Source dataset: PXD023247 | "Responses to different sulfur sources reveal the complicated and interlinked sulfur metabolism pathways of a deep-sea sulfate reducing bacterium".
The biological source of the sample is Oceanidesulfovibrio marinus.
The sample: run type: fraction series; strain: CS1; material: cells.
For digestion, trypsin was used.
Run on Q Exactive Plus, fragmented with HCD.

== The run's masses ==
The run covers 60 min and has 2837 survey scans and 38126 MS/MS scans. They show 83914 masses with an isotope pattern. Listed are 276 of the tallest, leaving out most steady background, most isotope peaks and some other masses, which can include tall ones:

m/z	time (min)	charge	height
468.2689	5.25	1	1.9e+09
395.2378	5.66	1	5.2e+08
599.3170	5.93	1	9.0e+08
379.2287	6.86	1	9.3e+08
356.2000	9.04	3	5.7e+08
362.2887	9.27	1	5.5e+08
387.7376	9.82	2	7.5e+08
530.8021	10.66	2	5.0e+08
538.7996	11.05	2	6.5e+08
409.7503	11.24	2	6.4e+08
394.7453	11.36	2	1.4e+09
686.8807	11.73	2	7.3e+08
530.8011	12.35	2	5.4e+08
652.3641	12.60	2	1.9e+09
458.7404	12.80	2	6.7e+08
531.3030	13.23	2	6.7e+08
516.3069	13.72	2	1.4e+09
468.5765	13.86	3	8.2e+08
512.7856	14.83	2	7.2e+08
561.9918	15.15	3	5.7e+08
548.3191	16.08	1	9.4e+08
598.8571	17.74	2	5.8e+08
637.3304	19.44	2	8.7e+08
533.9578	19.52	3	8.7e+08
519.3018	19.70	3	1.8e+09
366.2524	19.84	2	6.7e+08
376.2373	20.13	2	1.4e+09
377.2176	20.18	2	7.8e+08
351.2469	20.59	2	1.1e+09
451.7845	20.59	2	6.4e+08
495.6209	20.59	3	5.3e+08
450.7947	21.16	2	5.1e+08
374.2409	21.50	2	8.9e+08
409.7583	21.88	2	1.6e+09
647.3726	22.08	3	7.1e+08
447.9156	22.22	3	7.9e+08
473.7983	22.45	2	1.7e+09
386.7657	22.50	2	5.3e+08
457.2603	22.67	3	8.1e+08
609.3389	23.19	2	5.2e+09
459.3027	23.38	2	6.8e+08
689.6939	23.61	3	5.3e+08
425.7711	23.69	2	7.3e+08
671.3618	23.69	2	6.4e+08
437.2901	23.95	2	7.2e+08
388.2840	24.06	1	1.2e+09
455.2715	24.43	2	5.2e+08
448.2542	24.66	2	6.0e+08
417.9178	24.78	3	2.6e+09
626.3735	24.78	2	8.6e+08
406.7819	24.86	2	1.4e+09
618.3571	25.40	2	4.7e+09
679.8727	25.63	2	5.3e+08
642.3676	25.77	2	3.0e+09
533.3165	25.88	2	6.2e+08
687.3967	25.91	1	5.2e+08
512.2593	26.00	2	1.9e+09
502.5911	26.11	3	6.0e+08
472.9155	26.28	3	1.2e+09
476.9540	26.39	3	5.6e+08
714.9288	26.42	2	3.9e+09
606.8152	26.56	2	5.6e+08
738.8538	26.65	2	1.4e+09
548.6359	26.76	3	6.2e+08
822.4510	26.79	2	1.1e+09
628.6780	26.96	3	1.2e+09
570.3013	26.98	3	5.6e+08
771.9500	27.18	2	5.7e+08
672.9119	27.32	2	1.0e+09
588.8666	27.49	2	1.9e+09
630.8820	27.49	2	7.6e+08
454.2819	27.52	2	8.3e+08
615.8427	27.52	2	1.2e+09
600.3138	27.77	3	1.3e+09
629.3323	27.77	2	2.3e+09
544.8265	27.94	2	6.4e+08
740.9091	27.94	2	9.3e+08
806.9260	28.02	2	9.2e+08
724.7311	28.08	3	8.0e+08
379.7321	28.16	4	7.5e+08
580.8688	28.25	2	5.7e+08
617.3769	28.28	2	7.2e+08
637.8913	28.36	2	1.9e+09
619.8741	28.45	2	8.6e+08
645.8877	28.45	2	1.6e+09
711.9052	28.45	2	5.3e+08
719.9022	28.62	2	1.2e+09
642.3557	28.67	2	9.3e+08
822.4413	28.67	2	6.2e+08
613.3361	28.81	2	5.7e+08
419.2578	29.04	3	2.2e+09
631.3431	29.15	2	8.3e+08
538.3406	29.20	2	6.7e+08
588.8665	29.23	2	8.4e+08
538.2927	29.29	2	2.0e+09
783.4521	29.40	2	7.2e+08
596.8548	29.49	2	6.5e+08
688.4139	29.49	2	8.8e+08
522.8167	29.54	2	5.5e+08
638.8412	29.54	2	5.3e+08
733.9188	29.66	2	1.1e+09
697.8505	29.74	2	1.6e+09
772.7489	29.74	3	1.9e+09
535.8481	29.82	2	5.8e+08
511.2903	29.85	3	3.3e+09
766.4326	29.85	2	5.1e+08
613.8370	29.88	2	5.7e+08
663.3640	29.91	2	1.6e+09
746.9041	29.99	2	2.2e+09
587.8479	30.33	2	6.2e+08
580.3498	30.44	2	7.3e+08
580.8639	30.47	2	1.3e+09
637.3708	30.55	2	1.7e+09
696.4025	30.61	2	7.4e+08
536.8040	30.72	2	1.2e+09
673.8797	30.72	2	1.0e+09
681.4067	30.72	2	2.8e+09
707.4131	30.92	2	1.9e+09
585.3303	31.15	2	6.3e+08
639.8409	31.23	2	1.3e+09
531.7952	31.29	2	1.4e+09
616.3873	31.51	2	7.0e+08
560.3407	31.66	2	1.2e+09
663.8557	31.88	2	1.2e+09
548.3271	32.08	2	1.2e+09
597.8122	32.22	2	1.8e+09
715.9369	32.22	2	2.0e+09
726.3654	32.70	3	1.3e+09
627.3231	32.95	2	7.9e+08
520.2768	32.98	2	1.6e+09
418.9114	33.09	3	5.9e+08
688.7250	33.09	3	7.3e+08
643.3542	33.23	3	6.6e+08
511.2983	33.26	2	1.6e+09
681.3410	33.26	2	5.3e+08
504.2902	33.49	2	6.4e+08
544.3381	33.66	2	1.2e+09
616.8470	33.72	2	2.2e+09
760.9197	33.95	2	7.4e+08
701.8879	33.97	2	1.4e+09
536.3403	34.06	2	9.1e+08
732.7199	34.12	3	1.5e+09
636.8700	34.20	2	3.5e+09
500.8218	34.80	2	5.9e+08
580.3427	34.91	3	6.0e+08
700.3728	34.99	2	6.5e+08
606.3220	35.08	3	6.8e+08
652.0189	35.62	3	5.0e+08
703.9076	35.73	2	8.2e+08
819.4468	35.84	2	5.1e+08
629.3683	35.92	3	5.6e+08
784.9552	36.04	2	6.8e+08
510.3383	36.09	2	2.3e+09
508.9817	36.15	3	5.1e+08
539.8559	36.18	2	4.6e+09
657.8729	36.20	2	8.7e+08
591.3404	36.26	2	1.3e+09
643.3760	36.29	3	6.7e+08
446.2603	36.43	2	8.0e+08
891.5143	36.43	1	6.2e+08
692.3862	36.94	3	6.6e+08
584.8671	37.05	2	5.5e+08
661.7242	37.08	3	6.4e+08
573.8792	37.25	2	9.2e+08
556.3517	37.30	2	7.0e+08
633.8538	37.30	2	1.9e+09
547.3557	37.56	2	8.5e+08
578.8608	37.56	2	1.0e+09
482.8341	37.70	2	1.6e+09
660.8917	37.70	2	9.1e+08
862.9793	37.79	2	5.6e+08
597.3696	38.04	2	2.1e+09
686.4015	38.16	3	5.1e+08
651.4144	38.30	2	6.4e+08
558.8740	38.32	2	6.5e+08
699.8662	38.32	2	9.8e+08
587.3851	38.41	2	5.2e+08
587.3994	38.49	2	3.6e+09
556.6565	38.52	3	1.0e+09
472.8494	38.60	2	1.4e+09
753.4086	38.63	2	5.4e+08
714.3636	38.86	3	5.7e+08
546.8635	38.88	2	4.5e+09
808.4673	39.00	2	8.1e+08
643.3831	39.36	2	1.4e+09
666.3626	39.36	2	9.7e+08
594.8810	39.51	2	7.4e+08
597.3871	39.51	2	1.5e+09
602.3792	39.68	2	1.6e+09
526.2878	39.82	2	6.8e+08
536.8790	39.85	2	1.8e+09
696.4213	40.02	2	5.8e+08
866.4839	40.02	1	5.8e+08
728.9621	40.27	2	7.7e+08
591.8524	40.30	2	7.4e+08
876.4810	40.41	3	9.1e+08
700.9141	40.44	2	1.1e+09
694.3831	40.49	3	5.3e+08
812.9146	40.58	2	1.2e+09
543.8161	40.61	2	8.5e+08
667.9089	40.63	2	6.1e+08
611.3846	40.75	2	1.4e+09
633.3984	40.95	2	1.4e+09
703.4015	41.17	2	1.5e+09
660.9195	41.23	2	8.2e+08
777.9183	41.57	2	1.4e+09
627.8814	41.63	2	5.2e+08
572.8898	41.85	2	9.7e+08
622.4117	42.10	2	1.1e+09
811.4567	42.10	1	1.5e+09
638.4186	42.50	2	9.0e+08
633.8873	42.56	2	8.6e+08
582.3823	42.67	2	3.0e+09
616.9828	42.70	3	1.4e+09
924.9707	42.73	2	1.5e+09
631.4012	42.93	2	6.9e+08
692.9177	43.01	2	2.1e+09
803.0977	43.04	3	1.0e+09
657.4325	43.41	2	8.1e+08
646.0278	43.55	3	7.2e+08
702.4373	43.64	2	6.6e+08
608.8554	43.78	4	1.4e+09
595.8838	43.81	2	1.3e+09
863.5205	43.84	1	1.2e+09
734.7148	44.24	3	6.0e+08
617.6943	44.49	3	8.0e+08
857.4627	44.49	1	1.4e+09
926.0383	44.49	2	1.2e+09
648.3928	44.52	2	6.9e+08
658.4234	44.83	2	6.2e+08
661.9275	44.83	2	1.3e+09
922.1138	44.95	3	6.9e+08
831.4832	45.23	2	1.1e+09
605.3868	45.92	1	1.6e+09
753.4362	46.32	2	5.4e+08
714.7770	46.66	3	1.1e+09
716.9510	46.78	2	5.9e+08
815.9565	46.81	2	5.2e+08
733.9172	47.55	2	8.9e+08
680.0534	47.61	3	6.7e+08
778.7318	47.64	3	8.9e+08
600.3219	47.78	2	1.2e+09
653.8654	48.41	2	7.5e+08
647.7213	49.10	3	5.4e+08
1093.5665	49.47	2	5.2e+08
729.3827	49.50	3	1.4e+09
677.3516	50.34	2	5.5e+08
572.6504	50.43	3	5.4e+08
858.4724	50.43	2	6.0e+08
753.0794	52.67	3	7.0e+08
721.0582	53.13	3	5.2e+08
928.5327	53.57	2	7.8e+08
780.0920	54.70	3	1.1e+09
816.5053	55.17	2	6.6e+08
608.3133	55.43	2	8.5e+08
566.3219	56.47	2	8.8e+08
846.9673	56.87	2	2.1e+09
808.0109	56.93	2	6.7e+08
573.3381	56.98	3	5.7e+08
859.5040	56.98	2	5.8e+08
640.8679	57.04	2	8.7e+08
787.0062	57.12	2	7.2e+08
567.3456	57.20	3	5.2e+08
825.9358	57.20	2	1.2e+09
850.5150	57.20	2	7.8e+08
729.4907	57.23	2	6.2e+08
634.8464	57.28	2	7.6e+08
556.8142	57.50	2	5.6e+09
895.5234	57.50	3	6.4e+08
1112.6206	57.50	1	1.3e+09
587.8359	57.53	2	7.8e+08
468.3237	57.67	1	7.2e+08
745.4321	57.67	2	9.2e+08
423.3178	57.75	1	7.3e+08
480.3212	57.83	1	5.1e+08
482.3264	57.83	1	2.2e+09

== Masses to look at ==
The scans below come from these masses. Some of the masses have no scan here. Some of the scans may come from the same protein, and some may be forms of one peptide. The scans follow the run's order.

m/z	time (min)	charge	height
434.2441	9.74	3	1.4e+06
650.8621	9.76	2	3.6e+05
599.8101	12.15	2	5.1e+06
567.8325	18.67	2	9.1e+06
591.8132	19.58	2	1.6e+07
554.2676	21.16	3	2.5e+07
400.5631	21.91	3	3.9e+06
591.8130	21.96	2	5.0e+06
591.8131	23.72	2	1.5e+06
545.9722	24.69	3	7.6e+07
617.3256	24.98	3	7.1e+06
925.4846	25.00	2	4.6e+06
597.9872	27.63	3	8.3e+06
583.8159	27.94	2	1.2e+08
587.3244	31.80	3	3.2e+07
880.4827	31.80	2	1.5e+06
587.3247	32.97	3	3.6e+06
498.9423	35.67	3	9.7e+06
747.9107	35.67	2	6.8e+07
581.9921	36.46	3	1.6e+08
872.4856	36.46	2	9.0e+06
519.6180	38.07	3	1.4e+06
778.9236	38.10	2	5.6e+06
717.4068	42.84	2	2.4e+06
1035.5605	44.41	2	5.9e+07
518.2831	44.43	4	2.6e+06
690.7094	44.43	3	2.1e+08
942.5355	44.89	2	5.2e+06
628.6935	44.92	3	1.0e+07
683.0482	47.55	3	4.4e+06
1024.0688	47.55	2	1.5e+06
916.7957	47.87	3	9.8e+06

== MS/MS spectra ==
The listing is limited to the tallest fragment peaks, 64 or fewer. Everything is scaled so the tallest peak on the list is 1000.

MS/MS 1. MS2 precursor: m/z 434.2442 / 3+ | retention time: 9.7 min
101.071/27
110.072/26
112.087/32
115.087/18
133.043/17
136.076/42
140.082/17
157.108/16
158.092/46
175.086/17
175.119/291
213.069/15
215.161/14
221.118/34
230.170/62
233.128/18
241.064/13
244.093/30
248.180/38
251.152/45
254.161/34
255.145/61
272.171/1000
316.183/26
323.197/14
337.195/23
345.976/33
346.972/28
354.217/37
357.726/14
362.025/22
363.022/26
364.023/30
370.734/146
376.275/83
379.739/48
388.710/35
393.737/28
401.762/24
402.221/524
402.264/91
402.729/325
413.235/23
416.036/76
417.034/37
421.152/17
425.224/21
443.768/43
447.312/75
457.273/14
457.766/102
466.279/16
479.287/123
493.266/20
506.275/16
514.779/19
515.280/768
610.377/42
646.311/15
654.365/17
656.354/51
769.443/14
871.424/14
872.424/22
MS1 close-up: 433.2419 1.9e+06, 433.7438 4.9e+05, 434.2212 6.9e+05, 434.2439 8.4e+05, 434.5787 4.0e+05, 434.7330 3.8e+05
Peak labels:
y1 +R: 175.119
y2 +P: 272.171
b2^2+ +[+229.1629]-RD: 251.152
b4^2+ +AT: 337.195
b5^2+ +L: 393.737
b6^2+ +Q: 457.766
b7^2+ +D: 515.280
y1-H2O: 157.108
y1-NH3: 158.092
y2-H2O: 254.161
y2-NH3: 255.145
b4-NH3: 656.354
b5-NH3: 769.443
b7-H2O^2+: 506.275
int QD: 244.093
imm(Q): 101.071
imm(R-NH3): 112.087
intact tag: 230.170
ID: [+229.1629]-RDATLQDPR (0.85)
From: Formate dehydrogenase-N subunit alpha (fdnG, A0ABX6NIA5)

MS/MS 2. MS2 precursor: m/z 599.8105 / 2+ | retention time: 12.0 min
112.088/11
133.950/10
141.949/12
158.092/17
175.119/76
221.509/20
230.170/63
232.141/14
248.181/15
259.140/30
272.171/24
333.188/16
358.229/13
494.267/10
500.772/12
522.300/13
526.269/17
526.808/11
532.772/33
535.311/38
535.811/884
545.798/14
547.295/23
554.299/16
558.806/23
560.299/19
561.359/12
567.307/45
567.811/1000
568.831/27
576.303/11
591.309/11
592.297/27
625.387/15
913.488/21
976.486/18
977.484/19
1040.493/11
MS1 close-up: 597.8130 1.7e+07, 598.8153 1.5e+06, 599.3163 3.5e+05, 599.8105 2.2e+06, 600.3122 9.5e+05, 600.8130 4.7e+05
Peak labels:
y1 +R: 175.119
b2 +[+229.1629]-GA: 358.229
b4 +AM[+15.9949]: 576.303
y1-NH3: 158.092
y2-NH3: 259.140
b5-CH4SO: 625.387
prec-CH4SO^2+: 567.811
imm(R-NH3): 112.088
intact tag: 230.170
ID: [+229.1629]-GAAM[+15.9949]LSM[+15.9949]TR (0.90)
From: Formate dehydrogenase-N subunit alpha (fdnG, A0ABX6NIA5)

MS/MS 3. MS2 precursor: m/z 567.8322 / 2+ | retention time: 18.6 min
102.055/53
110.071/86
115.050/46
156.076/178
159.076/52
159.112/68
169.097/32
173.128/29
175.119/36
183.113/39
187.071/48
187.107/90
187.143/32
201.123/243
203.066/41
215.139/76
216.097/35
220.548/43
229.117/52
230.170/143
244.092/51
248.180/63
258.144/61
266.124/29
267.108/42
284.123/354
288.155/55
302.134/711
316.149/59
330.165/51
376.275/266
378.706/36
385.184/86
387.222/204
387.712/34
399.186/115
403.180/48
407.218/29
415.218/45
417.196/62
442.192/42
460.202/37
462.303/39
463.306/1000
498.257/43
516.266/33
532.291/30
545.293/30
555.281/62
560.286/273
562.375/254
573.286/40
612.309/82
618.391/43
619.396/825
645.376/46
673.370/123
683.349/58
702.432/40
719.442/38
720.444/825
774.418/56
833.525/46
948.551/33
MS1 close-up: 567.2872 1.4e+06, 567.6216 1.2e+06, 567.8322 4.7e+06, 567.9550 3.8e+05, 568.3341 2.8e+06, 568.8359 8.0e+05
Peak labels:
y1 +K[+229.1629]: 376.275
y2 +S: 463.306
y3 +V: 562.375
y4 +G: 619.396
y5 +T: 720.444
y6 +I: 833.525
y7 +D: 948.551
b2 +VS: 187.107
b3 +D: 302.134
b4 +I: 415.218
b5 +T: 516.266
b6 +G: 573.286
y5-H2O: 702.432
b2-H2O: 169.097
b3-H2O: 284.123
b5-H2O: 498.257
b6-H2O: 555.281
a2: 159.112
a4: 387.222
a6: 545.293
int TG: 159.076
int IT-CO: 187.143
int DI-CO: 201.123
int SD: 203.066
int IT: 215.139
int DI: 229.117
int TGV: 258.144
int SDI: 316.149
int DIT: 330.165
int SDIT: 417.196
intact tag: 230.170
ID: VSDITGVSK[+229.1629] (0.99)
From: Formate dehydrogenase-N subunit alpha (fdnG, A0ABX6NIA5)

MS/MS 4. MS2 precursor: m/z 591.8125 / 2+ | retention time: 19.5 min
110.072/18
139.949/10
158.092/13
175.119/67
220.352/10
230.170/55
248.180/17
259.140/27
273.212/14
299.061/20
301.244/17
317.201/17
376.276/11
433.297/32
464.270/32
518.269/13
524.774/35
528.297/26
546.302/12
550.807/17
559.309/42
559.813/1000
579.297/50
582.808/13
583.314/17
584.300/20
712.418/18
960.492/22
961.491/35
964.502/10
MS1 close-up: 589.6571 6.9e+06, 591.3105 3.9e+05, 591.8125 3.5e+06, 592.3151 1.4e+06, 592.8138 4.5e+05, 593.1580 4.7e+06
Peak labels:
y1 +R: 175.119
y1-NH3: 158.092
y2-NH3: 259.140
b6-CH4SO: 712.418
prec-CH4SO^2+: 559.813
prec-H2O^2+: 582.808
intact tag: 230.170
prec-H2O^2+ isotope: 583.314
ID: [+229.1629]-GAAM[+15.9949]LSMTR (0.45) or [+229.1629]-GAAMLSM[+15.9949]TR (0.15)
From: Formate dehydrogenase-N subunit alpha (fdnG, A0ABX6NIA5), if the peptide is right

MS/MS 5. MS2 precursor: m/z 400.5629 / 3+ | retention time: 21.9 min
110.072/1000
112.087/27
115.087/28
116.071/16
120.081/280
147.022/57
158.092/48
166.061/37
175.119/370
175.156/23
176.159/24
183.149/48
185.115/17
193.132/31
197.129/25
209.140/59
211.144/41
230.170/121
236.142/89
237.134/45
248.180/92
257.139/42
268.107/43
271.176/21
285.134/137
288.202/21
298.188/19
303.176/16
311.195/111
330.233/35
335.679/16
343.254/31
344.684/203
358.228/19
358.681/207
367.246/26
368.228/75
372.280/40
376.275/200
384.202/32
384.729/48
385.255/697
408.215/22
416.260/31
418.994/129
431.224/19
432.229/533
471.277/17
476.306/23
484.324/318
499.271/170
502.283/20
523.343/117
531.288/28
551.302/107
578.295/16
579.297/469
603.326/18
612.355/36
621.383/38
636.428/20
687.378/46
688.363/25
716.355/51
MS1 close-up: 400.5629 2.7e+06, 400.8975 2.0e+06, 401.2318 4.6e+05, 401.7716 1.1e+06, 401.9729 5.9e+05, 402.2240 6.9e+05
Peak labels:
y1 +R: 175.119
y2 +L: 288.202
y3 +P: 385.255
y3^2+: 193.132
y4 +V: 484.324
y5 +H: 621.383
y5^2+: 311.195
y6^2+ +F: 384.729
b2 +[+229.1629]-SD: 432.229
b3 +F: 579.297
b4 +H: 716.355
b4^2+: 358.681
b5^2+ +V: 408.215
y1-NH3: 158.092
y2-NH3: 271.176
y3-H2O: 367.246
y3-NH3: 368.228
a3: 551.302
a4: 688.363
int PL-CO: 183.149
int VP: 197.129
int HV-CO: 209.140
int PL: 211.144
int HV: 237.134
int FH-CO: 257.139
int FH: 285.134
int FHV: 384.202
imm(H): 110.072
imm(R-NH3): 112.087
imm(F): 120.081
intact tag: 230.170
ID: [+229.1629]-SDFHVPLR (0.99)
From: Formate dehydrogenase-N subunit alpha (fdnG, A0ABX6NIA5)

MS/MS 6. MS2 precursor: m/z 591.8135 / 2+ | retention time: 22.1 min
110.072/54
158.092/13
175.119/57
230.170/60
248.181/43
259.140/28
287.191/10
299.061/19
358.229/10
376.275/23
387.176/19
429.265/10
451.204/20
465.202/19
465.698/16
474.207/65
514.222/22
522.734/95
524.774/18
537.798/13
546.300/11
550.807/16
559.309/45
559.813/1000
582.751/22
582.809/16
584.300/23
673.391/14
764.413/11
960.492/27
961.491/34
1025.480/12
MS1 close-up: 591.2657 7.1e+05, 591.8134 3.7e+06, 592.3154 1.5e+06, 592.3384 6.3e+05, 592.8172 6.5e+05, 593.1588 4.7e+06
Peak labels:
y1 +R: 175.119
b1 +[+229.1629]-G: 287.191
b2 +A: 358.229
b3 +A: 429.265
b5 +ML: 673.391
y1-NH3: 158.092
y2-NH3: 259.140
prec-CH4SO^2+: 559.813
prec-H2O^2+: 582.809
intact tag: 230.170
ID: [+229.1629]-GAAMLSM[+15.9949]TR (0.75) or [+229.1629]-GAAM[+15.9949]LSMTR (0.10)
From: Formate dehydrogenase-N subunit alpha (fdnG, A0ABX6NIA5)

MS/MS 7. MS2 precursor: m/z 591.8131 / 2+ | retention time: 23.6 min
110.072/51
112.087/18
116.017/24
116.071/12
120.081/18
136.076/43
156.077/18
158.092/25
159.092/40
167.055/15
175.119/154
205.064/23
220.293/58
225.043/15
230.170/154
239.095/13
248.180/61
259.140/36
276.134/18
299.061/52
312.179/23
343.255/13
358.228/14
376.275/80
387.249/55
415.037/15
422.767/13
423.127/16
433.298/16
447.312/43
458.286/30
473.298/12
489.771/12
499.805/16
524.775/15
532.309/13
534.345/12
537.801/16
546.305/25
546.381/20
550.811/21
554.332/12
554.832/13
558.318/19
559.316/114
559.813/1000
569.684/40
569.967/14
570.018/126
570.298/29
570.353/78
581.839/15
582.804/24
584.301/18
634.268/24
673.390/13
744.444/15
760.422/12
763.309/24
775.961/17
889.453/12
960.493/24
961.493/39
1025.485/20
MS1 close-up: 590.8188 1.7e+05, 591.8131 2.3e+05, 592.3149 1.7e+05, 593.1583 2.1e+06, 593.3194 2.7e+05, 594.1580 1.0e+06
Peak labels:
y1 +R: 175.119
b2 +[+229.1629]-GA: 358.228
b5 +AML: 673.390
b6 +S: 760.422
y1-NH3: 158.092
y2-NH3: 259.140
y5-CH4SO: 559.316
b7-H2O: 889.453
prec-CH4SO^2+: 559.813
prec-H2O^2+: 582.804
imm(R-NH3): 112.087
intact tag: 230.170
ID: [+229.1629]-GAAMLSM[+15.9949]TR (0.90)
From: Formate dehydrogenase-N subunit alpha (fdnG, A0ABX6NIA5)

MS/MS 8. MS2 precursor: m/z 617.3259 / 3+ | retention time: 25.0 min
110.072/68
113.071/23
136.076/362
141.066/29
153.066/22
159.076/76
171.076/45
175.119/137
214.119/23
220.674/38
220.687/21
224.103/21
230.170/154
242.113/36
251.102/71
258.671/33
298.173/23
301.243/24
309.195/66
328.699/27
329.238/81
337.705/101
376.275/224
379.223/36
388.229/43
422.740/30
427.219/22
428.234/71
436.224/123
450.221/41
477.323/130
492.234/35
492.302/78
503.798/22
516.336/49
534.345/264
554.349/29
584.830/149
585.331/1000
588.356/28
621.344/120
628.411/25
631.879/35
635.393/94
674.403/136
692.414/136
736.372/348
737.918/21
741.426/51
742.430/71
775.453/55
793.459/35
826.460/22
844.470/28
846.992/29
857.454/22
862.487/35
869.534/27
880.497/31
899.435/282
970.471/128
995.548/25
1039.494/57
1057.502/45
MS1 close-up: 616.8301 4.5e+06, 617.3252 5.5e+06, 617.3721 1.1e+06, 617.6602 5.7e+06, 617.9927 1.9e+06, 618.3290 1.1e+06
Peak labels:
y1 +K[+229.1629]: 376.275
y2 +T: 477.323
y3 +G: 534.345
y4 +T: 635.393
y5 +G: 692.414
y6 +T: 793.459
y7 +S: 880.497
b1 +[+229.1629]-V: 329.238
b2 +Y: 492.302
b3 +E: 621.344
b4 +N[+0.9840]: 736.372
b5 +Y: 899.435
b6 +A: 970.471
b7 +S: 1057.502
y3-H2O: 516.336
y3-H2O^2+: 258.671
y4-H2O^2+: 309.195
y5-H2O: 674.403
y5-H2O^2+: 337.705
y6-H2O: 775.453
y6-H2O^2+: 388.229
y7-H2O: 862.487
b7-H2O: 1039.494
a1: 301.243
int AS-H2O: 141.066
int AS: 159.076
imm(Y): 136.076
intact tag: 230.170
ID: [+229.1629]-VYEN[+0.9840]YASTGTGTK[+229.1629] (0.99)
From: Formate dehydrogenase-N subunit alpha (fdnG, A0ABX6NIA5)

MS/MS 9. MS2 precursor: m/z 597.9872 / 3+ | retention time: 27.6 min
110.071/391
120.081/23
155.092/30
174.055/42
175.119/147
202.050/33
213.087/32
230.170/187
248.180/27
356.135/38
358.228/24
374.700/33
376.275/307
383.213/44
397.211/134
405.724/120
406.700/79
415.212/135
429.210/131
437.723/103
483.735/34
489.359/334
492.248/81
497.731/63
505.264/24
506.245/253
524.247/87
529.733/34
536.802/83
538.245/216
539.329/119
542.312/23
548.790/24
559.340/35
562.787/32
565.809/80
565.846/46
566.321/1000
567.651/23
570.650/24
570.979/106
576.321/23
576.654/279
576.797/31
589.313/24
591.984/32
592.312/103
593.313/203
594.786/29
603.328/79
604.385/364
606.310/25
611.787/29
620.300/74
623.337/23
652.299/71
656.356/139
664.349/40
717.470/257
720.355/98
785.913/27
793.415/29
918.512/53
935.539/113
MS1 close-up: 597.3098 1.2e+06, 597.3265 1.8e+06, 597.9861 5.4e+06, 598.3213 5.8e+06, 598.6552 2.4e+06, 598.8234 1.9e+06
Peak labels:
y1 +K[+229.1629]: 376.275
y2 +I: 489.359
y3 +D: 604.385
y4 +I: 717.470
y5 +W[+31.9898]: 935.539
y6^2+ +H: 536.802
b2 +[+229.1629]-GA: 358.228
b3 +M[+15.9949]: 505.264
b4 +T: 606.310
b5 +N: 720.355
b6^2+ +H: 429.210
b7^2+ +W[+31.9898]: 538.245
b8^2+ +I: 594.786
b9^2+ +D: 652.299
y5-NH3: 918.512
b4-CH4SO: 542.312
b5-CH4SO: 656.356
b6-CH4SO: 793.415
b7-NH3^2+: 529.733
prec-CH4SO^3+: 576.654
prec-H2O^3+: 591.984
prec-NH3^3+: 592.312
imm(H): 110.071
intact tag: 230.170
ID: [+229.1629]-GAM[+15.9949]TNHW[+31.9898]IDIK[+229.1629] (0.90)
From: Formate dehydrogenase-N subunit alpha (fdnG, A0ABX6NIA5)

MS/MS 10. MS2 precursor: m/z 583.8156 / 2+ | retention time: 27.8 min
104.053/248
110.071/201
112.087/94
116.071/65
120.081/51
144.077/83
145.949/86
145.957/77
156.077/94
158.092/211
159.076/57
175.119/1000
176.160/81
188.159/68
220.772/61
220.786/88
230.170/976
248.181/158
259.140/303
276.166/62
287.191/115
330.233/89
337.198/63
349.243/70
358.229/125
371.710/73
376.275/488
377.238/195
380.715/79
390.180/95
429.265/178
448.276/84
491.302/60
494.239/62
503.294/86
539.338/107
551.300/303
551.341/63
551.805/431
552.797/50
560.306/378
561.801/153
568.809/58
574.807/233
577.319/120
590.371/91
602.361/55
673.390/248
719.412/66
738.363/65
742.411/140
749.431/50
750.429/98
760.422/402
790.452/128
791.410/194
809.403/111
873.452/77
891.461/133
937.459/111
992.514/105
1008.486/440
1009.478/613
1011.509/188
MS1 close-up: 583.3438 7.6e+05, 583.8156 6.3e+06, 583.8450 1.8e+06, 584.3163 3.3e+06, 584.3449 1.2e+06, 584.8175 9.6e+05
Compared with scan 7, this peptide measures about 15.99 Da lighter. The peaks in common include that scan's b2, b5, b6 and y1.
Peak labels:
y1 +R: 175.119
y2 +T: 276.166
y4 +SM: 494.239
y6 +ML: 738.363
y7 +A: 809.403
b1 +[+229.1629]-G: 287.191
b2 +A: 358.229
b3 +A: 429.265
b4 +M: 560.306
b5 +L: 673.390
b6 +S: 760.422
b7 +M: 891.461
b8 +T: 992.514
y1-NH3: 158.092
y2-NH3: 259.140
y3-NH3: 390.180
b6-H2O: 742.411
b7-H2O: 873.452
a2: 330.233
prec-H2O^2+: 574.807
imm(M): 104.053
imm(R-NH3): 112.087
intact tag: 230.170
ID: [+229.1629]-GAAMLSMTR (0.99)
From: Formate dehydrogenase-N subunit alpha (fdnG, A0ABX6NIA5)

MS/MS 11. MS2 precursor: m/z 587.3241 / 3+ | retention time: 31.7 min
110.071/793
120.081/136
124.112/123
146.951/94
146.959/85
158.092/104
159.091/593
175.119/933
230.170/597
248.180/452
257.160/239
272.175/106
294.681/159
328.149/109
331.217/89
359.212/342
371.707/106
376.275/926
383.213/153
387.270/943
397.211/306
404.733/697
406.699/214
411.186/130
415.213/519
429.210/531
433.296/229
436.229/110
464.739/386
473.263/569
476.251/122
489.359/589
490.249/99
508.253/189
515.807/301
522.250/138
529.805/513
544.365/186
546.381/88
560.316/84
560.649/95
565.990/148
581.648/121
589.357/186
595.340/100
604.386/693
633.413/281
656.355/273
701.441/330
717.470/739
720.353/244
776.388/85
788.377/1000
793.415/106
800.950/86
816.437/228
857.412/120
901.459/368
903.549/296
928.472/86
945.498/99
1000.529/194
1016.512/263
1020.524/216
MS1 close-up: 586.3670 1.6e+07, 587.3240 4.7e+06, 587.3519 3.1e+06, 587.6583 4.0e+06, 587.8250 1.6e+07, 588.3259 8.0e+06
Relative to scan 9, this peptide measures about 31.99 Da lighter. Shared peaks include scan 9's b5, b6^2+, y1, y2, y3 and y4. Shifted by that mass, divided by the ion's charge: that scan's b7^2+ to 522.250, y5 to 903.549.
Peak labels:
y1 +K[+229.1629]: 376.275
y2 +I: 489.359
y3 +D: 604.386
y4 +I: 717.470
y5 +W: 903.549
b5: 720.353
b6 +H: 857.412
b6^2+: 429.210
b7^2+ +W: 522.250
b5-CH4SO: 656.355
b6-CH4SO: 793.415
prec-CH4SO^3+: 565.990
prec-NH3^3+: 581.648
imm(H): 110.071
imm(W): 159.091
intact tag: 230.170
ID: [+229.1629]-GAM[+15.9949]TNHWIDIK[+229.1629] (0.99)
From: Formate dehydrogenase-N subunit alpha (fdnG, A0ABX6NIA5)
Looks chimeric with: [+229.1629]-EWGADIVR (2+), giving y1 175.119, y3 387.270, b5 788.377, y7 816.437, b6 901.459, b7 1000.529

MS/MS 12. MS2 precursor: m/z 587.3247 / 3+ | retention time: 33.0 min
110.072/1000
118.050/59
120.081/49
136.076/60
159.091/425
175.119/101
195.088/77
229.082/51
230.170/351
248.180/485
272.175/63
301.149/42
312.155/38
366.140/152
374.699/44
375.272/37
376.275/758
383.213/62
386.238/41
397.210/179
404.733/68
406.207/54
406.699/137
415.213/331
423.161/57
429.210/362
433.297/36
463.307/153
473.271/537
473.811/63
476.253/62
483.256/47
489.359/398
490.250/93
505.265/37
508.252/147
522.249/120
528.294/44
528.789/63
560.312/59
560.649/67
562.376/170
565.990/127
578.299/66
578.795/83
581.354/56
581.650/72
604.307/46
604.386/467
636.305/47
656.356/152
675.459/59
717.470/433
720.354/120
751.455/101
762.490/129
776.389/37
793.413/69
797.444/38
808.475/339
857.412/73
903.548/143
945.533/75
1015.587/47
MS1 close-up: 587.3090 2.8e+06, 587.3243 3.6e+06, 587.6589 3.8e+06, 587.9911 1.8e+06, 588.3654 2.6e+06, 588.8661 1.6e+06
Same precursor as scan 11. Recurring here: scan 11's b6, b6^2+, b7^2+, y1, y2, y3, y4 and y5.
Peak labels:
y1 +K[+229.1629]: 376.275
y2 +I: 489.359
y3 +D: 604.386
y4 +I: 717.470
y5 +W: 903.548
b3 +[+229.1629]-GAM[+15.9949]: 505.265
b5 +TN: 720.354
b6 +H: 857.412
b6^2+: 429.210
b7^2+ +W: 522.249
b8^2+ +I: 578.795
b9^2+ +D: 636.305
b5-CH4SO: 656.356
b6-CH4SO: 793.413
prec-CH4SO^3+: 565.990
prec-NH3^3+: 581.650
imm(H): 110.072
imm(W): 159.091
intact tag: 230.170
ID: [+229.1629]-GAM[+15.9949]TNHWIDIK[+229.1629] (0.99)
From: Formate dehydrogenase-N subunit alpha (fdnG, A0ABX6NIA5)

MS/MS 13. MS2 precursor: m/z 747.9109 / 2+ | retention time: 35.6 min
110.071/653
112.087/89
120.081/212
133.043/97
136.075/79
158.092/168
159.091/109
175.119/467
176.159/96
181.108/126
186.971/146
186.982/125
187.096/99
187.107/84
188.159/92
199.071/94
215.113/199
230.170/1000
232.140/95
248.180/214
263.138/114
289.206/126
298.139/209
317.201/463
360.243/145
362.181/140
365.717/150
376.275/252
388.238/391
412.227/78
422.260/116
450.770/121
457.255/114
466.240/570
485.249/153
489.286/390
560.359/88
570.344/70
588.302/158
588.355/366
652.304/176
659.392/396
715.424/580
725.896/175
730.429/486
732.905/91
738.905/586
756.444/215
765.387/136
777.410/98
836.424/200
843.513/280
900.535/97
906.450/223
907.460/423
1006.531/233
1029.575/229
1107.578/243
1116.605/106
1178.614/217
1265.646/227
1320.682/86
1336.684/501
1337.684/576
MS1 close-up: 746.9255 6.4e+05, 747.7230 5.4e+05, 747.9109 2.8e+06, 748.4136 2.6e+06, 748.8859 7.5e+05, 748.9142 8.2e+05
Peak labels:
y1 +R: 175.119
y2 +G: 232.140
y4 +SF: 466.240
y6 +GE: 652.304
y7 +L: 765.387
y8 +A: 836.424
y9 +A: 907.460
y10 +V: 1006.531
y11 +T: 1107.578
y12 +A: 1178.614
b1 +[+229.1629]-S: 317.201
b2 +A: 388.238
b3 +T: 489.286
b4 +V: 588.355
b5 +A: 659.392
b6 +A: 730.429
b7 +L: 843.513
b8 +G: 900.535
b9 +E: 1029.575
b10 +S: 1116.605
y1-NH3: 158.092
y2-NH3: 215.113
y3-NH3: 362.181
b4-H2O: 570.344
a1: 289.206
a2: 360.243
a4: 560.359
prec-H2O^2+: 738.905
imm(R-NH3): 112.087
imm(F): 120.081
intact tag: 230.170
ID: [+229.1629]-SATVAALGESFGR (0.99)
From: Formate dehydrogenase-N subunit alpha (fdnG, A0ABX6NIA5)

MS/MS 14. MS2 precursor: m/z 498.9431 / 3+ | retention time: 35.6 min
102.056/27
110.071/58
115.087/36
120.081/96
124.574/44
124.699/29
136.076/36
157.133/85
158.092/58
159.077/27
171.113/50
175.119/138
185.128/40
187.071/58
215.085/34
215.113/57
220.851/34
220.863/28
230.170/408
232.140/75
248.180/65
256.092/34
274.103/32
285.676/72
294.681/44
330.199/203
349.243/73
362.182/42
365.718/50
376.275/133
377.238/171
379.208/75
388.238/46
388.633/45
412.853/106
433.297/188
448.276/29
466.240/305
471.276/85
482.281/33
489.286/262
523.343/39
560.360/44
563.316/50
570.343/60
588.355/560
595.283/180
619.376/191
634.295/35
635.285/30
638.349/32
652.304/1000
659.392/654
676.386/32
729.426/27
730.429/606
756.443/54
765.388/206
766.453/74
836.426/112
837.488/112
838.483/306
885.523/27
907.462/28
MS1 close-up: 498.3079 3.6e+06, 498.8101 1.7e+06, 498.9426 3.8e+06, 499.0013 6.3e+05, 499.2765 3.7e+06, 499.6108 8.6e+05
The same neutral mass as scan 13, in a different charge state and at about the same time. Shared peaks include that scan's b6, y1, y2, y4, y6, y7, y8 and y9.
Peak labels:
y1 +R: 175.119
y2 +G: 232.140
y3 +F: 379.208
y4 +S: 466.240
y5 +E: 595.283
y6 +G: 652.304
y7 +L: 765.388
y8 +A: 836.426
y9 +A: 907.462
b2 +[+229.1629]-SA: 388.238
b3 +T: 489.286
b4 +V: 588.355
b5 +A: 659.392
b6 +A: 730.429
y1-NH3: 158.092
y2-NH3: 215.113
y3-NH3: 362.182
y6-H2O: 634.295
b3-H2O: 471.276
b4-H2O: 570.343
a4: 560.360
int AL-CO: 157.133
int GE-CO: 159.077
int VA: 171.113
int AL: 185.128
int GE: 187.071
int GES-H2O: 256.092
int GES: 274.103
imm(E): 102.056
imm(F): 120.081
intact tag: 230.170
ID: [+229.1629]-SATVAALGESFGR (0.99)
From: Formate dehydrogenase-N subunit alpha (fdnG, A0ABX6NIA5)

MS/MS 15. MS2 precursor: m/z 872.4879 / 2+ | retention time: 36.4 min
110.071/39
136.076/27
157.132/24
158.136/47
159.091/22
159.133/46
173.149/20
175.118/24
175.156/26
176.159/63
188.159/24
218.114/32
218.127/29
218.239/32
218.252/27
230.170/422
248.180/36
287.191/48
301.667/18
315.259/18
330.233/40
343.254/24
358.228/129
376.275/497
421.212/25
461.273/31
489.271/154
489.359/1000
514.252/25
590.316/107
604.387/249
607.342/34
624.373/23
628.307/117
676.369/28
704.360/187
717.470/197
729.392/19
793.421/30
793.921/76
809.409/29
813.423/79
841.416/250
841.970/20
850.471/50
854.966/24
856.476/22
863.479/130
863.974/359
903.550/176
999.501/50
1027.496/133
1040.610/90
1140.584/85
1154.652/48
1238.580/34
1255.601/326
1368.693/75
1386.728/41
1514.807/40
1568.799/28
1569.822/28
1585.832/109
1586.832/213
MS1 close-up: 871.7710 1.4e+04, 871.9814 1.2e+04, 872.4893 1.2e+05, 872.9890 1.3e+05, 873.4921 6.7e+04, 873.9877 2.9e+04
Relative to scan 11, this peptide measures about 15.99 Da lighter. Shared peaks include that scan's y1, y2, y3, y4 and y5. Shifted by that mass, divided by the ion's charge: scan 11's b5 to 704.360, b6 to 841.416, b6^2+ to 421.212, b7^2+ to 514.252.
Peak labels:
y1 +K[+229.1629]: 376.275
y2 +I: 489.359
y3 +D: 604.387
y4 +I: 717.470
y5 +W: 903.550
y6 +H: 1040.610
y7 +N: 1154.652
y9 +MT: 1386.728
y10^2+ +A: 729.392
b1 +[+229.1629]-G: 287.191
b2 +A: 358.228
b3 +M: 489.271
b4 +T: 590.316
b5 +N: 704.360
b6 +H: 841.416
b6^2+: 421.212
b7 +W: 1027.496
b7^2+: 514.252
b8 +I: 1140.584
b9 +D: 1255.601
b9^2+: 628.307
b10 +I: 1368.693
b9-NH3: 1238.580
a2: 330.233
a3: 461.273
a5: 676.369
a6: 813.423
a7: 999.501
prec-H2O^2+: 863.479
prec-NH3^2+: 863.974
imm(H): 110.071
imm(W): 159.091
intact tag: 230.170
ID: [+229.1629]-GAMTNHWIDIK[+229.1629] (0.99)
From: Formate dehydrogenase-N subunit alpha (fdnG, A0ABX6NIA5)

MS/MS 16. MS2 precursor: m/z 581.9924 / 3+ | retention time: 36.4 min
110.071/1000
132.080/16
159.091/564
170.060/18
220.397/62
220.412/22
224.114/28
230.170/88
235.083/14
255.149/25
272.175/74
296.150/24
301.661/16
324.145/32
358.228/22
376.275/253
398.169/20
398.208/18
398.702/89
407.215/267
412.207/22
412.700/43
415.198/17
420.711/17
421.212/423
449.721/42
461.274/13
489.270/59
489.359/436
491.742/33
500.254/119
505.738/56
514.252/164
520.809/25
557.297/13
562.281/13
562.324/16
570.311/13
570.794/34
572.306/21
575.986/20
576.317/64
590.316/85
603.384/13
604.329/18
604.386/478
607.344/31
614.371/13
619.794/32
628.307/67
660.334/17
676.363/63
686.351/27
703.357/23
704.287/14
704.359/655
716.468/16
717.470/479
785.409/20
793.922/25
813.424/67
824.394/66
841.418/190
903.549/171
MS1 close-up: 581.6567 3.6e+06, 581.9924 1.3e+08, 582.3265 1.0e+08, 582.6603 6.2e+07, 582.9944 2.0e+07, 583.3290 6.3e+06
Same neutral mass as scan 15, at another charge and at about the same time. The peaks in common include scan 15's b6^2+, b7^2+, b9^2+, y1, y2, y3, y4 and y5.
Peak labels:
y1 +K[+229.1629]: 376.275
y2 +I: 489.359
y3 +D: 604.386
y4 +I: 717.470
y5 +W: 903.549
y6^2+ +H: 520.809
b2 +[+229.1629]-GA: 358.228
b3 +M: 489.270
b4 +T: 590.316
b5 +N: 704.359
b6 +H: 841.418
b6^2+: 421.212
b7^2+ +W: 514.252
b8^2+ +I: 570.794
b9^2+ +D: 628.307
b4-H2O: 572.306
b5-H2O: 686.351
b6-NH3: 824.394
b6-H2O^2+: 412.207
b6-NH3^2+: 412.700
b7-NH3^2+: 505.738
b8-NH3^2+: 562.281
b9-NH3^2+: 619.794
a3: 461.274
a4: 562.324
a5: 676.363
a6: 813.424
prec-H2O^3+: 575.986
prec-NH3^3+: 576.317
int HW-CO: 296.150
int HW: 324.145
int WID: 415.198
imm(H): 110.071
imm(W): 159.091
intact tag: 230.170
ID: [+229.1629]-GAMTNHWIDIK[+229.1629] (0.99)
From: Formate dehydrogenase-N subunit alpha (fdnG, A0ABX6NIA5)

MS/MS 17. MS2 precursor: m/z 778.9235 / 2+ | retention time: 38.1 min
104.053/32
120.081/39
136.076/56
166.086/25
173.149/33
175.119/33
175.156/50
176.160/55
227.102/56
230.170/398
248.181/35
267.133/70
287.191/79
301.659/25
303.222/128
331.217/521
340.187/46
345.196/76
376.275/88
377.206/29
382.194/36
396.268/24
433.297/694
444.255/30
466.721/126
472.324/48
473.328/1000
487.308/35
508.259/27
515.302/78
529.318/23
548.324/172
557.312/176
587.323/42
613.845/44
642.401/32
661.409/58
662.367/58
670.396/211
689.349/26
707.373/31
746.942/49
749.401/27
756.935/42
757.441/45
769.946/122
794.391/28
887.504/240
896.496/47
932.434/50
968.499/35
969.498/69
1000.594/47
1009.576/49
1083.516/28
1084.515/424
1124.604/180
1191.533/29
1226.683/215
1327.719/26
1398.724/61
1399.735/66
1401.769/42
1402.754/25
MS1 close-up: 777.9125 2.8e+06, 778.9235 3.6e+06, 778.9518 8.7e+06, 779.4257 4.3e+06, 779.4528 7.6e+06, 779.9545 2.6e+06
Peak labels:
y1 +K[+229.1629]: 376.275
y2 +P: 473.328
b1 +[+229.1629]-D: 345.196
b3 +GL: 515.302
b4 +F: 662.367
b5 +S: 749.401
b8 +GYD: 1084.515
a3: 487.308
imm(F): 120.081
imm(Y): 136.076
intact tag: 230.170
ID: [+229.1629]-DGLFSGYDPK[+229.1629] (0.99)
From: Formate dehydrogenase-N subunit alpha (fdnG, A0ABX6NIA5)

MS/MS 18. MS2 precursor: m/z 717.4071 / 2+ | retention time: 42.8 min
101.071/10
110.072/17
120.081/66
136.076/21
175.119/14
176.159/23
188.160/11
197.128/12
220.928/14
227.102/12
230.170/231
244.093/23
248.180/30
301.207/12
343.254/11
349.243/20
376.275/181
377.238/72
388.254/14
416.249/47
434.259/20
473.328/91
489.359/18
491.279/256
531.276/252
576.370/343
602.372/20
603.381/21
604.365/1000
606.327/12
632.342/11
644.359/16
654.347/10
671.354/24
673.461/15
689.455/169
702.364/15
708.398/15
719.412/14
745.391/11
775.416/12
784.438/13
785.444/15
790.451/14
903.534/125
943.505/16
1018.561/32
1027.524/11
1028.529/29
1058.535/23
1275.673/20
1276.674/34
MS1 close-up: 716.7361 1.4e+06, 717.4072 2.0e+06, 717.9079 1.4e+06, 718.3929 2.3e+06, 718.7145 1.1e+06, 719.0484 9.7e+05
Peak labels:
y1 +K[+229.1629]: 376.275
y3 +DD: 606.327
y4 +L: 719.412
y5 +A: 790.451
y6 +L: 903.534
y7 +N[+0.9840]: 1018.561
b1 +[+229.1629]-W: 416.249
b2 +N[+0.9840]: 531.276
b3 +L: 644.359
b6 +ALD: 943.505
b7 +D: 1058.535
a1: 388.254
prec-H2O^2+: 708.398
intact tag: 230.170
ID: [+229.1629]-WN[+0.9840]LALDDK[+229.1629] (0.99)
From: Formate dehydrogenase-N subunit alpha (fdnG, A0ABX6NIA5)

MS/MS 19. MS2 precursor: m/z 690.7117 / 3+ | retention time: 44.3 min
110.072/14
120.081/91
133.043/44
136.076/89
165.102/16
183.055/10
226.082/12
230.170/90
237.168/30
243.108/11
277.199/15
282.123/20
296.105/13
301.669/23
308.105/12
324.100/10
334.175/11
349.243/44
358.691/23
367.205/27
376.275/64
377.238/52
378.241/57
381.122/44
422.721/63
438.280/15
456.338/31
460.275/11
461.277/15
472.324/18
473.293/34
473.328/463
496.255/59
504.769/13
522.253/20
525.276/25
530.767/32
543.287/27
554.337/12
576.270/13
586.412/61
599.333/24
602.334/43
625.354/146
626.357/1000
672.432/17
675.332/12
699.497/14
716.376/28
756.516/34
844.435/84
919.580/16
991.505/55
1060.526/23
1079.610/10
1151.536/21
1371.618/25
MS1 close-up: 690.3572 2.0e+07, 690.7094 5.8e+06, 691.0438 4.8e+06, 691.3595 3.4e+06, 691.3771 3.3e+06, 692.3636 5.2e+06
Peak labels:
y1 +K[+229.1629]: 376.275
y2 +P: 473.328
y2^2+: 237.168
y3 +L: 586.412
y4 +L: 699.497
y5 +G: 756.516
y6 +Y: 919.580
y7 +C[+57.0215]: 1079.610
b3 +[+229.1629]-ATA: 473.293
b4 +E: 602.334
b5 +N: 716.376
b6 +Q: 844.435
b7 +F: 991.505
b8 +C[+57.0215]: 1151.536
b10 +YG: 1371.618
int YGL: 334.175
int C[+57.0215]YG: 381.122
imm(F): 120.081
imm(C(cam)): 133.043
imm(Y): 136.076
intact tag: 230.170
ID: [+229.1629]-ATAENQFC[+57.0215]YGLLPK[+229.1629] (0.99)
From: Formate dehydrogenase-N subunit alpha (fdnG, A0ABX6NIA5)

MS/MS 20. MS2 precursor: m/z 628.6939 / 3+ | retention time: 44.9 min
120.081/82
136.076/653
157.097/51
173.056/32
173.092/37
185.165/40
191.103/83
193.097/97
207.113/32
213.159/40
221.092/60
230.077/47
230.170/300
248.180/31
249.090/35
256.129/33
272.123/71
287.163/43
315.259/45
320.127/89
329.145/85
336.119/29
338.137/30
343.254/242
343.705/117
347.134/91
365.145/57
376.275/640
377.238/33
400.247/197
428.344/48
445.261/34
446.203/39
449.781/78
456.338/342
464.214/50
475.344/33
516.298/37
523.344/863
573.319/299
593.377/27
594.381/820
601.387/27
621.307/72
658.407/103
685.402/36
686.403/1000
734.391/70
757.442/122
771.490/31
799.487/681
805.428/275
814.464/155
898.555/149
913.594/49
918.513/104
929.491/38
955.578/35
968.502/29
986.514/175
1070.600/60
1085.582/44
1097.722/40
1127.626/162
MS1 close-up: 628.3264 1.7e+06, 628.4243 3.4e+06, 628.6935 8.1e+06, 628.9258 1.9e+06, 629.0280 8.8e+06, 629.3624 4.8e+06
Peak labels:
y1 +K[+229.1629]: 376.275
y2 +F: 523.344
y3 +A: 594.381
y4 +Y: 757.442
y5 +G: 814.464
y6 +D: 929.491
y7 +G: 986.514
y8 +V: 1085.582
b2 +[+229.1629]-TN: 445.261
b3 +A: 516.298
b4 +G: 573.319
b5 +L: 686.403
b6 +I: 799.487
b7 +V: 898.555
b8 +G: 955.578
b9 +D: 1070.600
b10 +G: 1127.626
y7-H2O: 968.502
a5: 658.407
a6: 771.490
int VG: 157.097
int GD: 173.056
int IV-CO: 185.165
int GY-CO: 193.097
int IV: 213.159
int GY: 221.092
int GDG: 230.077
int VGD: 272.123
int VGDG: 329.145
int DGY: 336.119
imm(F): 120.081
imm(Y): 136.076
intact tag: 230.170
ID: [+229.1629]-TNAGLIVGDGYAFK[+229.1629] (0.99)
From: Formate dehydrogenase-N subunit alpha (fdnG, A0ABX6NIA5)

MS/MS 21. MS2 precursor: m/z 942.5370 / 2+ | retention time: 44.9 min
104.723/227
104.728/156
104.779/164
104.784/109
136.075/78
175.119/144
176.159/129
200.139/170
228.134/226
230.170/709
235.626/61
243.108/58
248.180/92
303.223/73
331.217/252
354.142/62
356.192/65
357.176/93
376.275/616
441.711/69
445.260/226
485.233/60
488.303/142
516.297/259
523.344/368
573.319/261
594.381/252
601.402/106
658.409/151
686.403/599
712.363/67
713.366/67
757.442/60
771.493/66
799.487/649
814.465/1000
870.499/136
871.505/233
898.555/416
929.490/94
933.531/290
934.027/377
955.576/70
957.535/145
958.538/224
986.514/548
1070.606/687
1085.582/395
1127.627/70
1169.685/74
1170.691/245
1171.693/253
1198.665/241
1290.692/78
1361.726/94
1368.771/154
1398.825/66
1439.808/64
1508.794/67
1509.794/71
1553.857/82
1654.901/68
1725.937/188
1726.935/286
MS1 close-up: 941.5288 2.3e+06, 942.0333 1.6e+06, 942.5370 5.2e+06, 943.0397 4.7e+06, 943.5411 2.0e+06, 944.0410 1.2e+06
Same neutral mass as scan 20, in a different charge state and at about the same time. The peaks in common include that scan's y1, y2, y3, y4, y5, y6, y7 and y8.
Peak labels:
y1 +K[+229.1629]: 376.275
y2 +F: 523.344
y3 +A: 594.381
y4 +Y: 757.442
y5 +G: 814.465
y6 +D: 929.490
y7 +G: 986.514
y8 +V: 1085.582
y9 +I: 1198.665
y11 +GL: 1368.771
y12 +A: 1439.808
y13 +N: 1553.857
b1 +[+229.1629]-T: 331.217
b2 +N: 445.260
b3 +A: 516.297
b4 +G: 573.319
b5 +L: 686.403
b6 +I: 799.487
b7 +V: 898.555
b8 +G: 955.576
b9 +D: 1070.606
b10 +G: 1127.627
b11 +Y: 1290.692
b12 +A: 1361.726
b13 +F: 1508.794
a1: 303.223
a3: 488.303
a5: 658.409
a6: 771.493
prec-H2O^2+: 933.531
prec-NH3^2+: 934.027
int NAG: 243.108
int NAGL: 356.192
imm(Y): 136.075
intact tag: 230.170
b13 isotope: 1509.794
ID: [+229.1629]-TNAGLIVGDGYAFK[+229.1629] (0.99)
From: Formate dehydrogenase-N subunit alpha (fdnG, A0ABX6NIA5)

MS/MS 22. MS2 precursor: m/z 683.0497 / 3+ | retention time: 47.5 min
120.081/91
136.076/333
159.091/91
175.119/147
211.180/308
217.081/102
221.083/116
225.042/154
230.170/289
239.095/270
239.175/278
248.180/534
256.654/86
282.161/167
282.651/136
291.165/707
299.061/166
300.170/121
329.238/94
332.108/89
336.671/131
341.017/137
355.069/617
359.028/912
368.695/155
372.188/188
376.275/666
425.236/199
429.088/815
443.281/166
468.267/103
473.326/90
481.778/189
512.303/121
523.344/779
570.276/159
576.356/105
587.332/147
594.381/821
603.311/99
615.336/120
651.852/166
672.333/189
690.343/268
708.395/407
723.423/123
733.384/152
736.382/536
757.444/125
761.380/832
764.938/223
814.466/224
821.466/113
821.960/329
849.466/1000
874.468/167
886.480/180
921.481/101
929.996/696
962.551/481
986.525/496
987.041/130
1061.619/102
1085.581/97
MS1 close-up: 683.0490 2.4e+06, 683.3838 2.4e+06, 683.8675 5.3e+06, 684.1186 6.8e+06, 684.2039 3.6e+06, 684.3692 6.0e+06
Relative to scan 20, the neutral mass is about 163.07 Da heavier. Recurring here: scan 20's y1, y2, y3, y4, y5 and y8. Moved by the same mass: scan 20's b4 to 736.382 (b5 here), b5 to 849.466 (b6 here), b6 to 962.551 (b7 here), b7 to 1061.619 (b8 here).
Peak labels:
y1 +K[+229.1629]: 376.275
y2 +F: 523.344
y3 +A: 594.381
y4 +Y: 757.444
y5 +G: 814.466
y8 +VGD: 1085.581
b5: 736.382
b6 +L: 849.466
b7 +I: 962.551
b8 +V: 1061.619
a6: 821.466
imm(F): 120.081
imm(Y): 136.076
intact tag: 230.170
ID: [+229.1629]-YTNAGLIVGDGYAFK[+229.1629] (0.99)
From: Formate dehydrogenase-N subunit alpha (fdnG, A0ABX6NIA5)

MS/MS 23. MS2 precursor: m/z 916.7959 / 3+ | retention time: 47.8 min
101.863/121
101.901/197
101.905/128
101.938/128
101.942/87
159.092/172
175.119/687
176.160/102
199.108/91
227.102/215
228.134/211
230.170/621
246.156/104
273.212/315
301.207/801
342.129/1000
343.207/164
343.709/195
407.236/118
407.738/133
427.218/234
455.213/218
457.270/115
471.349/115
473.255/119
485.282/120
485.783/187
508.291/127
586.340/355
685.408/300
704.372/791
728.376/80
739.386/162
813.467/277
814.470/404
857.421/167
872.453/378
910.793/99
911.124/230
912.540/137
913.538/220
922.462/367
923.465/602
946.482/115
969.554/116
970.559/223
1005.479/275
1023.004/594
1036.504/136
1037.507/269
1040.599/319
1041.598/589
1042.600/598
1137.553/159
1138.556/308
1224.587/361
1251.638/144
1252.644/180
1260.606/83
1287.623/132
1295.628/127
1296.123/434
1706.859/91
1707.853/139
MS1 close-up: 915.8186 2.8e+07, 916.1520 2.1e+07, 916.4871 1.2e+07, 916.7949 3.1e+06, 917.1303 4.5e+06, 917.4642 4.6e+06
Peak labels:
y1 +R: 175.119
y5: 704.372
y7 +WD: 1005.479
y9^2+ +K[+229.1629]D: 739.386
y12^2+ +WVE: 946.482
y17^2+: 1224.587
b1 +[+229.1629]-A: 301.207
b5: 728.376
b6 +E: 857.421
b11^2+: 872.453
b13^2+ +WD: 1023.004
b17^2+: 1287.623
a1: 273.212
prec-H2O^3+: 910.793
prec-NH3^3+: 911.124
imm(W): 159.092
intact tag: 230.170
ID: [+229.1629]-APNSEEWVEK[+229.1629]DWDWTLER (0.90)
From: Formate dehydrogenase-N subunit alpha (fdnG, A0ABX6NIA5)
Looks chimeric with: [+229.1629]-DGAIVQVGAPEDILTNPSTEYVAR (3+), giving y2 246.156, b3 473.255, y4 508.291, b4 586.340, b5 685.408, b6 813.467, b7 912.540, y8 922.462, b8 969.554, y9 1036.504, b9 1040.599, y10 1137.553

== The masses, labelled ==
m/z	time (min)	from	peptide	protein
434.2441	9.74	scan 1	[+229.1629]-RDATLQDPR	fdnG
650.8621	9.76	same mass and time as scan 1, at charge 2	[+229.1629]-RDATLQDPR	fdnG
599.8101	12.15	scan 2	[+229.1629]-GAAM[+15.9949]LSM[+15.9949]TR	fdnG
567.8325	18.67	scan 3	VSDITGVSK[+229.1629]	fdnG
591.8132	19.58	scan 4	[+229.1629]-GAAM[+15.9949]LSMTR (only a guess)	fdnG, if the peptide is right
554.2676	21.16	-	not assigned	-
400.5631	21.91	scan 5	[+229.1629]-SDFHVPLR	fdnG
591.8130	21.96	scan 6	[+229.1629]-GAAMLSM[+15.9949]TR (site uncertain)	fdnG
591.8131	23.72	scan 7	[+229.1629]-GAAMLSM[+15.9949]TR	fdnG
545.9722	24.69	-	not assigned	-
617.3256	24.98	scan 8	[+229.1629]-VYEN[+0.9840]YASTGTGTK[+229.1629]	fdnG
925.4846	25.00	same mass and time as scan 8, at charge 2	[+229.1629]-VYEN[+0.9840]YASTGTGTK[+229.1629]	fdnG
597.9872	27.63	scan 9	[+229.1629]-GAM[+15.9949]TNHW[+31.9898]IDIK[+229.1629]	fdnG
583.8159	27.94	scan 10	[+229.1629]-GAAMLSMTR	fdnG
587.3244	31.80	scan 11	[+229.1629]-GAM[+15.9949]TNHWIDIK[+229.1629]	fdnG
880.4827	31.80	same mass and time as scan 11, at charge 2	[+229.1629]-GAM[+15.9949]TNHWIDIK[+229.1629]	fdnG
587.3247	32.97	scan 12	[+229.1629]-GAM[+15.9949]TNHWIDIK[+229.1629]	fdnG
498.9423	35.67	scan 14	[+229.1629]-SATVAALGESFGR	fdnG
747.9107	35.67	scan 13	[+229.1629]-SATVAALGESFGR	fdnG
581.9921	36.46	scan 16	[+229.1629]-GAMTNHWIDIK[+229.1629]	fdnG
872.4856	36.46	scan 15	[+229.1629]-GAMTNHWIDIK[+229.1629]	fdnG
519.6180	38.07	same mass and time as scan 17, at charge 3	[+229.1629]-DGLFSGYDPK[+229.1629]	fdnG
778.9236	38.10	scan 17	[+229.1629]-DGLFSGYDPK[+229.1629]	fdnG
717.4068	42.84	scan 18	[+229.1629]-WN[+0.9840]LALDDK[+229.1629]	fdnG
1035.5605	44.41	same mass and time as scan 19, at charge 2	[+229.1629]-ATAENQFC[+57.0215]YGLLPK[+229.1629]	fdnG
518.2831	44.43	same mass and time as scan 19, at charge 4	[+229.1629]-ATAENQFC[+57.0215]YGLLPK[+229.1629]	fdnG
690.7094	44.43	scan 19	[+229.1629]-ATAENQFC[+57.0215]YGLLPK[+229.1629]	fdnG
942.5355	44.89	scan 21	[+229.1629]-TNAGLIVGDGYAFK[+229.1629]	fdnG
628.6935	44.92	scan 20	[+229.1629]-TNAGLIVGDGYAFK[+229.1629]	fdnG
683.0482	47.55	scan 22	[+229.1629]-YTNAGLIVGDGYAFK[+229.1629]	fdnG
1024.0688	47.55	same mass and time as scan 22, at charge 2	[+229.1629]-YTNAGLIVGDGYAFK[+229.1629]	fdnG
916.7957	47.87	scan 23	[+229.1629]-APNSEEWVEK[+229.1629]DWDWTLER	fdnG

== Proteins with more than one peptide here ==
- Scans 1, 2, 3, 5, 6, 7, 8, 9, 10, 11, 12, 13, 14, 15, 16, 17, 18, 19, 20, 21, 22 and 23: 13 peptides of Formate dehydrogenase-N subunit alpha (fdnG, A0ABX6NIA5). These scans cover residues 88-96, 108-125, 191-214, 261-268, 297-321, 330-337, 342-350, 368-376, 382-394 and 509-522 of its 1012 residues. Scan 4 may belong here too.